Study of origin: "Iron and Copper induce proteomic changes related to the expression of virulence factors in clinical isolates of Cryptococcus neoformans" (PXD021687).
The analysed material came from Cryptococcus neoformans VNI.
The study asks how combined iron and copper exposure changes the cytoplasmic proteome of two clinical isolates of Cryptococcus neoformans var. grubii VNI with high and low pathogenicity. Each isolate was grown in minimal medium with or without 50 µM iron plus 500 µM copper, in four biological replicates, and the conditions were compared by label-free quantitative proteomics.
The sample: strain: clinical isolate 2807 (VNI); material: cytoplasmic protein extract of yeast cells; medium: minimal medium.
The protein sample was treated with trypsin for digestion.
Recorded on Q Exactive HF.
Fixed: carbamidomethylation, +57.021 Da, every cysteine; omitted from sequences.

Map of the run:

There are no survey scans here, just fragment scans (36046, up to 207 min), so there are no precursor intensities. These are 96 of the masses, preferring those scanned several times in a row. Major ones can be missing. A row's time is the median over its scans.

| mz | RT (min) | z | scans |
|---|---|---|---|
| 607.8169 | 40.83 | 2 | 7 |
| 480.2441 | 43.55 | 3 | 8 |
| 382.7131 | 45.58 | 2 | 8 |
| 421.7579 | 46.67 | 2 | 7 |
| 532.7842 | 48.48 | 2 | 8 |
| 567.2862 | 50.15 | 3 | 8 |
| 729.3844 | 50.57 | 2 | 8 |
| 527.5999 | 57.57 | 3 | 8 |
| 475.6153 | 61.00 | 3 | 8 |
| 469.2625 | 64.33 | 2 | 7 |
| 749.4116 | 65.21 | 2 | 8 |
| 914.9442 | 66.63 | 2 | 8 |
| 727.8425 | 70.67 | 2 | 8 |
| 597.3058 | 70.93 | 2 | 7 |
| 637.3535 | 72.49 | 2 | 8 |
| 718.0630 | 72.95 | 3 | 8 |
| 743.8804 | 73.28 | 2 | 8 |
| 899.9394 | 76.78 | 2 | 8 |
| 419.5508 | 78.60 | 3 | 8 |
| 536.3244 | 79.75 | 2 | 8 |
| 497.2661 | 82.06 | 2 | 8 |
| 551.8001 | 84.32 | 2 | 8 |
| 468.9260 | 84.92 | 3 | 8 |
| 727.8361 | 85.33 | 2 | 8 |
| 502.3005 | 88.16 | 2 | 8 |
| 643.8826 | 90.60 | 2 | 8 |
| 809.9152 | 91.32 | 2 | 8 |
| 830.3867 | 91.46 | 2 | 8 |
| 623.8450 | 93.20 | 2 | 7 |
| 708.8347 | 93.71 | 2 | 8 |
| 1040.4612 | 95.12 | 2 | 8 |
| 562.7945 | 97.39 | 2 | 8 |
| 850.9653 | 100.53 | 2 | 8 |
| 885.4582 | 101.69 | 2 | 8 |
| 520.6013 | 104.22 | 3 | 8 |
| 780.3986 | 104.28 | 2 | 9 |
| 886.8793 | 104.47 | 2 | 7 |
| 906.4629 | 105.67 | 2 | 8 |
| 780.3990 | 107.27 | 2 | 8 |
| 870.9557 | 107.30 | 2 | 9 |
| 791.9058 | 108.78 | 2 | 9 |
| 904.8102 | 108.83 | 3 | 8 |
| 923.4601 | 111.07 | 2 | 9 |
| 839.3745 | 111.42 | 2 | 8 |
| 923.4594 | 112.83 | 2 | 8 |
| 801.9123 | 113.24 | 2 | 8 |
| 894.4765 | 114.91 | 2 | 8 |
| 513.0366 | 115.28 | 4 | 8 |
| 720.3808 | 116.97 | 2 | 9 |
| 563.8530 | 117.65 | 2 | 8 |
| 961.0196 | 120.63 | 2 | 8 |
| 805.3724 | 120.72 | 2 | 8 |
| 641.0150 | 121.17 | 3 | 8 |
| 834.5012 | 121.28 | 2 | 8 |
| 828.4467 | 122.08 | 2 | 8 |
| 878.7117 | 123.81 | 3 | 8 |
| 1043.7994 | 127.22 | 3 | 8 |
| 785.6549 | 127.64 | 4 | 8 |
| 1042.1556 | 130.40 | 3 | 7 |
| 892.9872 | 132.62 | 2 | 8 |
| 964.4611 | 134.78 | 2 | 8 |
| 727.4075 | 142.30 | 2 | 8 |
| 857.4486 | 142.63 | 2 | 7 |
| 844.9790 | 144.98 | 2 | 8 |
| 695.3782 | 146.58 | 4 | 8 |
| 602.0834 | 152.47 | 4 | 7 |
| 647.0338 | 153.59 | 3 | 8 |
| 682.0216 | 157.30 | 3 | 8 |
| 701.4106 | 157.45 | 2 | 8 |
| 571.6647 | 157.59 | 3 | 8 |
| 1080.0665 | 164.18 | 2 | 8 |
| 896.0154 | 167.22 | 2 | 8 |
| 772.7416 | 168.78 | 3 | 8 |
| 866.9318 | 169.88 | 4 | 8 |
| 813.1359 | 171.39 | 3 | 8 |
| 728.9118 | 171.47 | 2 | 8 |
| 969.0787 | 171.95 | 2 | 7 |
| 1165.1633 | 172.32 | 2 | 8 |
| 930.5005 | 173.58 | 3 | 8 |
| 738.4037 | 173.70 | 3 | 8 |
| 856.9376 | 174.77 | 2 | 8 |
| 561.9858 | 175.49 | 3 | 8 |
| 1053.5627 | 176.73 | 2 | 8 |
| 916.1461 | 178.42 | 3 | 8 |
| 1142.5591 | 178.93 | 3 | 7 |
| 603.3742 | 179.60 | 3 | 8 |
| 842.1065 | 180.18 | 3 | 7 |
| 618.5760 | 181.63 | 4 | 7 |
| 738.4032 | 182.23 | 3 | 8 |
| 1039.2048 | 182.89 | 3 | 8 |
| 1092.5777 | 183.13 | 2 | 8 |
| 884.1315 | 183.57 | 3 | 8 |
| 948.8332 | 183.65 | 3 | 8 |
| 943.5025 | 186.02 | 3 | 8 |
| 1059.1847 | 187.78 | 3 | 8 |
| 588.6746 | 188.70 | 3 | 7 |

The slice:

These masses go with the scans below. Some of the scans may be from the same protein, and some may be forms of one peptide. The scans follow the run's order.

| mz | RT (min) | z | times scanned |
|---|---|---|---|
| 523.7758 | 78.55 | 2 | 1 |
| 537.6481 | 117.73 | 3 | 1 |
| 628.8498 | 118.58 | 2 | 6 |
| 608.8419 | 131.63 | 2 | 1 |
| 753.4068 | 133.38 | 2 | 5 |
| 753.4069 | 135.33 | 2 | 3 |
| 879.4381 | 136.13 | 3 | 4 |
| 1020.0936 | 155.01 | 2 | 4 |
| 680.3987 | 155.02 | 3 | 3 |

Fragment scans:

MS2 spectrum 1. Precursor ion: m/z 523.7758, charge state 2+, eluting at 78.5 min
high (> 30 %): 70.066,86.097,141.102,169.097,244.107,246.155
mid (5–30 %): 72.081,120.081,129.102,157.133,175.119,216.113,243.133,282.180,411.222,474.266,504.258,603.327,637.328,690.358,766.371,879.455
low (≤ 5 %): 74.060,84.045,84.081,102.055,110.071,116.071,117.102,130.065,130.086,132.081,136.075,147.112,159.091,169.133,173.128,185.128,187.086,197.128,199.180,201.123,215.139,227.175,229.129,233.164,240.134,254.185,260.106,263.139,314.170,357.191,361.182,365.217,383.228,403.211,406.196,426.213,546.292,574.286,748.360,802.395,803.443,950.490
Likeliest peptide: GWISVTPMR [high]
From: 5'/3'-nucleotidase SurE (CNAG_00146, J9VE23)
Peak annotations:
70.066 imm(P)
72.081 imm(V)
74.060 imm(T)
86.097 imm(L/I)
159.091 imm(W)
175.119 y1+
216.113 a2+
244.107 b2+
357.191 b3+
403.211 y3+
426.213 b4-H2O+
504.258 y4+
603.327 y5+
690.358 y6+
803.443 y7+

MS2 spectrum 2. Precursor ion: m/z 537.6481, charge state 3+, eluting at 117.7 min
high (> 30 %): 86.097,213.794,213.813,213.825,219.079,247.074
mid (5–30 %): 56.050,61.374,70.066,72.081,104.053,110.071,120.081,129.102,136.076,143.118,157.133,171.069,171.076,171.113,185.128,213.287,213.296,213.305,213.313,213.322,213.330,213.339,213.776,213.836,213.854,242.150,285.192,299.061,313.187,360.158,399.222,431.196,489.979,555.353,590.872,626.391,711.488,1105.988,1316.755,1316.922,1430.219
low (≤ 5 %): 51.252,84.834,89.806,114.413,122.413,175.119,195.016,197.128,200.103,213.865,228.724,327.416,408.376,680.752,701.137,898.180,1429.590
Likeliest peptide: DMIAAGILDPLKVVR [fairly high]
From: Hsp60-like protein (CNAG_03891, J9VJ21)
Peak annotations:
70.066 imm(P)
72.081 imm(V)
86.097 imm(L/I)
104.053 imm(M)
143.118 internal GI-CO
157.133 internal IA-CO
171.113 internal GI
175.119 y1+
185.128 internal IA
200.103 internal AAG
219.079 a2+
242.150 internal AGI
247.074 b2+
313.187 internal IAAG
360.158 b3+
399.222 internal GILD
431.196 b4+
555.353 y10++
590.872 y11++
626.391 y12++
711.488 y6+

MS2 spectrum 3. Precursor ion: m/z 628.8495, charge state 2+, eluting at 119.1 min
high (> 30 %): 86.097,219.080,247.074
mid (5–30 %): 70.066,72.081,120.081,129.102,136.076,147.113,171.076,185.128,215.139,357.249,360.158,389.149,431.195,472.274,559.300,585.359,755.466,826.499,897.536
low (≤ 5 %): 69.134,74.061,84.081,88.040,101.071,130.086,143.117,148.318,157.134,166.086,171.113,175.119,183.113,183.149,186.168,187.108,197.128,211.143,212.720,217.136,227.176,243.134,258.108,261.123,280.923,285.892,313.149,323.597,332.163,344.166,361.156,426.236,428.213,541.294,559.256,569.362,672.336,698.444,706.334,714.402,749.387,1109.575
Against scan 2, this peptide measures about 354.24 Da lighter. Shared peaks include that scan's b2+, b3+ and b4+. Moved by the same mass: that scan's y6+ to 357.249 (y3+ here).
Likeliest peptide: DMIAAGILDPLK [high]
From: Hsp60-like protein (CNAG_03891, J9VJ21)
Peak annotations:
70.066 imm(P)
84.081 imm(K-NH3)
86.097 imm(L/I)
88.040 a1+
129.102 y1-H2O+
130.086 y1-NH3+
143.117 internal GI-CO
147.113 y1+
157.134 internal IA-CO
171.113 internal GI
183.149 internal PL-CO
185.128 internal IA
211.143 internal PL
219.080 a2+
227.176 internal IL
247.074 b2+
332.163 a3+
357.249 y3+
360.158 b3+
431.195 b4+
472.274 y4+
559.256 b6+
585.359 y5+
672.336 b7+
698.444 y6+
755.466 y7+
826.499 y8+
897.536 y9+

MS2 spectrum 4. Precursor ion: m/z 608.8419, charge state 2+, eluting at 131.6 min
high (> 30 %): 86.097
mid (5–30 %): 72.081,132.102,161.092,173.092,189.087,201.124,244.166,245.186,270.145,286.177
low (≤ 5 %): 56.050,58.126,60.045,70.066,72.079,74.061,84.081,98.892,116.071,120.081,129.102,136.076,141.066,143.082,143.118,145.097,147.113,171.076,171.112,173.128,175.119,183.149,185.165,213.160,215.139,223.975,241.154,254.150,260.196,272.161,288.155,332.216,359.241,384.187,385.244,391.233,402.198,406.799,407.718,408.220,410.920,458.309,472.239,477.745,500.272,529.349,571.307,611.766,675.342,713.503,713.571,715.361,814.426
Likeliest peptide: TALVDASGVASLL [high]
From: Hsp60-like protein (CNAG_03891, J9VJ21)
Peak annotations:
60.045 imm(S)
72.081 imm(V)
74.061 a1+
86.097 imm(L/I)
132.102 y1+
143.118 internal VA-CO
145.097 a2+
171.112 internal VA
173.092 b2+
173.128 internal SL-CO
185.165 internal LV-CO
201.124 internal SL
213.160 internal LV
245.186 y2+
254.150 internal ASL-H2O
272.161 internal ASL
286.177 b3+
332.216 y3+
385.244 b4+
500.272 b5+
571.307 b6+
715.361 b8+
814.426 b9+

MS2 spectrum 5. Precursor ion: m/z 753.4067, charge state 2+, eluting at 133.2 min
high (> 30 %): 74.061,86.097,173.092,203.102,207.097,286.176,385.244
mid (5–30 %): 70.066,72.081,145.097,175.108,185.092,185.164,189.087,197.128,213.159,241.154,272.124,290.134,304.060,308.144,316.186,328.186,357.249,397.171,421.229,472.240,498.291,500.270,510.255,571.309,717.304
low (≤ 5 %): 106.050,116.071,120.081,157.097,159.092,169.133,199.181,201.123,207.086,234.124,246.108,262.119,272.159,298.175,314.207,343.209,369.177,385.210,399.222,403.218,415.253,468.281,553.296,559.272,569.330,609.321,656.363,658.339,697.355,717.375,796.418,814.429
Against scan 4, this peptide measures about 289.13 Da heavier. Shared peaks include scan 4's b2+, b3+, b4+, b5+, b6+ and b9+. Moved by the same mass: scan 4's y1+ to 421.229 (y4+ here).
Likeliest peptide: TALVDASGVASLLTTS [high]
From: Hsp60-like protein (CNAG_03891, J9VJ21)
Peak annotations:
72.081 imm(V)
74.061 a1+
86.097 imm(L/I)
106.050 y1+
145.097 a2+
157.097 internal GV
173.092 b2+
175.108 internal TT-CO
185.092 internal TT-H2O
185.164 internal LV-CO
189.087 y2-H2O+
201.123 internal SL
203.102 internal TT
207.097 y2+
213.159 internal LV
272.159 internal ASL
286.176 b3+
290.134 y3-H2O+
298.175 internal LTT-H2O
308.144 y3+
314.207 internal SLL
316.186 internal LTT
328.186 internal LVD
357.249 a4+
385.244 b4+
399.222 internal ALVD
403.218 y4-H2O+
415.253 internal SLLT
421.229 y4+
500.270 b5+
553.296 b6-H2O+
571.309 b6+
658.339 b7+
697.355 b8-H2O+
796.418 b9-H2O+
814.429 b9+

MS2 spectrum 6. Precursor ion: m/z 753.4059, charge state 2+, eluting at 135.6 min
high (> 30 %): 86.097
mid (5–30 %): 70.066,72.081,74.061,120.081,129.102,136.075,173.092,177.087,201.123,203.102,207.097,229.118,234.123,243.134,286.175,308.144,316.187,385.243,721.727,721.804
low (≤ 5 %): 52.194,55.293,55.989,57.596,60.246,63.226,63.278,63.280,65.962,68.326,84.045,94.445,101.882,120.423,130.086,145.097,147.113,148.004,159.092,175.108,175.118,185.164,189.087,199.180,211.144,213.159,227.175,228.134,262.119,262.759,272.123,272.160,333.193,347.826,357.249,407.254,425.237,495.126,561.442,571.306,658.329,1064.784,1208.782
Same precursor as scan 5, but 2 min later. Shared peaks include scan 5's b2+, b3+, b4+, b6+, y2+ and y3+.
Likeliest peptide: TALVDASGVASLLTTS [fairly high]
From: Hsp60-like protein (CNAG_03891, J9VJ21)
Peak annotations:
72.081 imm(V)
74.061 a1+
86.097 imm(L/I)
145.097 a2+
173.092 b2+
175.108 internal TT-CO
185.164 internal LV-CO
189.087 y2-H2O+
199.180 internal LL-CO
201.123 internal SL
203.102 internal TT
207.097 y2+
213.159 internal LV
227.175 internal LL
228.134 internal GVA
272.160 internal ASL
286.175 b3+
308.144 y3+
316.187 internal LTT
357.249 a4+
385.243 b4+
571.306 b6+

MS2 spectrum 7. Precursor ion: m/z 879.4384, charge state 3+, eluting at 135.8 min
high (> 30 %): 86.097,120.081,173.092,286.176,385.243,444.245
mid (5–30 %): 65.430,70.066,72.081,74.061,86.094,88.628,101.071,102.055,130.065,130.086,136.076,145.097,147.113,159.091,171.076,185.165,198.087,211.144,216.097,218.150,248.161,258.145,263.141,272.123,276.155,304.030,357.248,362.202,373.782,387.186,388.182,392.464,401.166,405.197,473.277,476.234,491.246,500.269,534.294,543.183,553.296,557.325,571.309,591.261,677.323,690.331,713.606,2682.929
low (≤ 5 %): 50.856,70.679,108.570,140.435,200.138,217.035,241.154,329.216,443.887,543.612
Against scan 5, the neutral mass is about 1130.49 Da heavier. Recurring here: that scan's b2+, b3+, b4+, b5+ and b6+.
Likeliest peptide: TALVDASGVASLLTTSEACVVDAEEK [fairly high]
From: Hsp60-like protein (CNAG_03891, J9VJ21)
Peak annotations:
72.081 imm(V)
74.061 y1++
86.097 imm(L/I)
102.055 imm(E)
130.086 y1-NH3+
145.097 a2+
147.113 y1+
173.092 b2+
258.145 y2-H2O+
276.155 y2+
286.176 b3+
357.248 a4+
385.243 b4+
387.186 y3-H2O+
405.197 y3+
476.234 y4+
500.269 b5+
553.296 b6-H2O+
571.309 b6+
591.261 y5+
690.331 y6+
Apparently also in the isolation window: GSAATFNDWEEFGGSTWNWENTK, charge 3, m/z 878.71; its peaks: b3+ 216.097, y2+ 248.161, y3+ 362.202, b5+ 388.182, y4+ 491.246, y5+ 677.323

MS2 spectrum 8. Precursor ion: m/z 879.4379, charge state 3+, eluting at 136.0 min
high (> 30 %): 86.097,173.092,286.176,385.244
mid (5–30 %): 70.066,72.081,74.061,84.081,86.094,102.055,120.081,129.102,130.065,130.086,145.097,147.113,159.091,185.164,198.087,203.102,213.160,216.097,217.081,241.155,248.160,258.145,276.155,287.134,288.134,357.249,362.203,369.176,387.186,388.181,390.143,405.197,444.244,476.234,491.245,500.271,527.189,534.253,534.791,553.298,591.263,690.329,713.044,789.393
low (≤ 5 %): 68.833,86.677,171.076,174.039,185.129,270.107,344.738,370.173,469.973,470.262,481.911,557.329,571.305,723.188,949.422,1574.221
Same precursor as scan 7 and at about the same time. The peaks in common include that scan's b6+, y1+, y1++, y2+, y3+, y4+, y5+ and y6+.
Likeliest peptide: TALVDASGVASLLTTSEACVVDAEEK [high]
From: Hsp60-like protein (CNAG_03891, J9VJ21)
Peak annotations:
72.081 imm(V)
74.061 y1++
84.081 imm(K-NH3)
86.097 imm(L/I)
102.055 imm(E)
129.102 y1-H2O+
130.086 y1-NH3+
145.097 a2+
147.113 y1+
173.092 b2+
185.129 internal AL
185.164 internal LV-CO
203.102 y3++
213.160 internal LV
217.081 internal SE
258.145 y2-H2O+
276.155 y2+
286.176 b3+
357.249 a4+
385.244 b4+
387.186 y3-H2O+
405.197 y3+
476.234 y4+
500.271 b5+
553.298 b6-H2O+
571.305 b6+
591.263 y5+
690.329 y6+
789.393 y7+
949.422 y8+
Apparently also in the isolation window: GSAATFNDWEEFGGSTWNWENTK, charge 3, m/z 878.71; its peaks: b3+ 216.097, y2+ 248.160, b4+ 287.134, y3+ 362.203, b5+ 388.181, y4+ 491.245

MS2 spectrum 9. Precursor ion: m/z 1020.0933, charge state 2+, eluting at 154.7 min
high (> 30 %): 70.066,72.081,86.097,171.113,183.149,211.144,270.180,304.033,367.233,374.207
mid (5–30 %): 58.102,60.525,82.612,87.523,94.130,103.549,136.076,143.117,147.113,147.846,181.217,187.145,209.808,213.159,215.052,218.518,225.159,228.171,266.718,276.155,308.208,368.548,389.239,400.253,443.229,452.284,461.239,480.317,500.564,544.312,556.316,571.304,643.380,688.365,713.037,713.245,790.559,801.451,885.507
Likeliest peptide: GLVPIYSINIPLVEAALEK [fairly high]
From: 5'/3'-nucleotidase SurE (CNAG_00146, J9VE23)
Peak annotations:
70.066 imm(P)
72.081 imm(V)
86.097 imm(L/I)
136.076 imm(Y)
143.117 a2+
147.113 y1+
171.113 b2+
183.149 internal PI-CO
211.144 internal PI
213.159 internal LV
270.180 b3+
276.155 y2+
367.233 b4+
374.207 internal PIY
389.239 y3+
461.239 internal PIYS
480.317 b5+
643.380 b6+
688.365 internal PIYSIN
885.507 y16++

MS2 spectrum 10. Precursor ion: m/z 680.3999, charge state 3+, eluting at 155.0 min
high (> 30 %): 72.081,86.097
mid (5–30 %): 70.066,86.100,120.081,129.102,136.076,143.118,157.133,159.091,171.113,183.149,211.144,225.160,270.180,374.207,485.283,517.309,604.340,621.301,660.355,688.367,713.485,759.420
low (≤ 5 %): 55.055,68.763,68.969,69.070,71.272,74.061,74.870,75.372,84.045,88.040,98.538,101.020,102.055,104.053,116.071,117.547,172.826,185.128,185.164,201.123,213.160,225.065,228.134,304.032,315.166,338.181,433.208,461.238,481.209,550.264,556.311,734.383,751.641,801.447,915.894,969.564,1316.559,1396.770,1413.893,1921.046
Likeliest peptide: GLVPIYSINIPLVEAALEK [fairly high]
From: 5'/3'-nucleotidase SurE (CNAG_00146, J9VE23)
Peak annotations:
70.066 imm(P)
72.081 imm(V)
74.061 y1++
84.045 imm(E-H2O)
86.097 imm(L/I)
102.055 imm(E)
129.102 y1-H2O+
136.076 imm(Y)
143.118 a2+
157.133 internal AL-CO
171.113 b2+
183.149 internal PI-CO
185.128 internal AL
185.164 internal LV-CO
201.123 internal SI
211.144 internal PI
213.160 internal LV
228.134 internal IN
270.180 b3+
315.166 internal SIN
374.207 internal PIY
461.238 internal PIYS
485.283 y9++
660.355 y6+
688.367 internal PIYSIN
759.420 y7+
969.564 y9+

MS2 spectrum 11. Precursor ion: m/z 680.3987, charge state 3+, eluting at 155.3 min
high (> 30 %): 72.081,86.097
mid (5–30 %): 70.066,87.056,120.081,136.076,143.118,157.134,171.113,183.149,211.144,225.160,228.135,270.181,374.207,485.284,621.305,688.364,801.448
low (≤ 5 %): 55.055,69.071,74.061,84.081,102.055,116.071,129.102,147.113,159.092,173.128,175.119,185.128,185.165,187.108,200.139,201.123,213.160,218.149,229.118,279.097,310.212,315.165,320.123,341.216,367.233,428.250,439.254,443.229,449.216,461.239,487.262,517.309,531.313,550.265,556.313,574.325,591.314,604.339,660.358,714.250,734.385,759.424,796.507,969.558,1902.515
The same neutral mass as scan 9, at another charge. The peaks in common include scan 9's b2+, b3+, b4+ and y1+.
Likeliest peptide: GLVPIYSINIPLVEAALEK [fairly high]
From: 5'/3'-nucleotidase SurE (CNAG_00146, J9VE23)
Peak annotations:
70.066 imm(P)
72.081 imm(V)
74.061 y1++
84.081 imm(K-NH3)
86.097 imm(L/I)
87.056 imm(N)
102.055 imm(E)
129.102 y1-H2O+
136.076 imm(Y)
143.118 a2+
147.113 y1+
157.134 internal AL-CO
171.113 b2+
173.128 internal SI-CO
183.149 internal PI-CO
185.128 internal AL
185.165 internal LV-CO
200.139 internal IN-CO
201.123 internal SI
211.144 internal PI
213.160 internal LV
228.135 internal IN
229.118 internal VE
270.181 b3+
310.212 internal LVP
315.165 internal SIN
341.216 internal INI
367.233 b4+
374.207 internal PIY
428.250 internal SINI
439.254 internal PLVE
461.239 internal PIYS
485.284 y9++
531.313 y5+
574.325 internal PIYSI
660.358 y6+
688.364 internal PIYSIN
759.424 y7+
969.558 y9+

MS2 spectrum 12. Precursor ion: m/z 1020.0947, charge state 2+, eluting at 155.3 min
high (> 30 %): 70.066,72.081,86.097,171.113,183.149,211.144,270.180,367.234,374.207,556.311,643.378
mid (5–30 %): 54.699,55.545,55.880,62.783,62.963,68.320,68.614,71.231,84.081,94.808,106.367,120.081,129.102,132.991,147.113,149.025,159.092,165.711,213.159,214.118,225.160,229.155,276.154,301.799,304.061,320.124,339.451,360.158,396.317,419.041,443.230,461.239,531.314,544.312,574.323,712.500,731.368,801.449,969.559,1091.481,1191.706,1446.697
The same neutral mass as scan 11, in a different charge state and at about the same time. Recurring here: scan 11's b2+, b3+, b4+, y1+, y5+ and y9+.
Likeliest peptide: GLVPIYSINIPLVEAALEK [fairly high]
From: 5'/3'-nucleotidase SurE (CNAG_00146, J9VE23)
Peak annotations:
70.066 imm(P)
72.081 imm(V)
84.081 imm(K-NH3)
86.097 imm(L/I)
129.102 y1-H2O+
147.113 y1+
171.113 b2+
270.180 b3+
276.154 y2+
367.234 b4+
374.207 internal PIY
461.239 internal PIYS
531.314 y5+
574.323 internal PIYSI
643.378 b6+
969.559 y9+

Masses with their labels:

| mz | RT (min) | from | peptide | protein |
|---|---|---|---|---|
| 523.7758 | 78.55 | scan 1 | GWISVTPMR | 5'/3'-nucleotidase SurE (J9VE23) |
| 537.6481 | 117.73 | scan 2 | DMIAAGILDPLKVVR | Hsp60-like protein (J9VJ21) |
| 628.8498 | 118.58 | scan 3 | DMIAAGILDPLK | Hsp60-like protein (J9VJ21) |
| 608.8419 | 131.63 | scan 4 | TALVDASGVASLL | Hsp60-like protein (J9VJ21) |
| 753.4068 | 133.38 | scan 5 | TALVDASGVASLLTTS | Hsp60-like protein (J9VJ21) |
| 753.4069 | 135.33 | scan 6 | TALVDASGVASLLTTS | Hsp60-like protein (J9VJ21) |
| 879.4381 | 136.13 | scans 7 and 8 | TALVDASGVASLLTTSEACVVDAEEK | Hsp60-like protein (J9VJ21) |
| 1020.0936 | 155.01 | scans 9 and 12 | GLVPIYSINIPLVEAALEK | 5'/3'-nucleotidase SurE (J9VE23) |
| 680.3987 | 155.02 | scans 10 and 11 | GLVPIYSINIPLVEAALEK | 5'/3'-nucleotidase SurE (J9VE23) |

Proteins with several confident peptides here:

- Scans 1, 9, 10, 11 and 12: 2 peptides of 5'/3'-nucleotidase SurE (CNAG_00146, J9VE23). These scans cover residues 218-236 and 363-371 of its 383 residues.
- Scans 2, 3, 4, 5, 6, 7 and 8: 5 peptides of Hsp60-like protein (CNAG_03891, J9VJ21). These scans cover residues 520-560 of its 581 residues.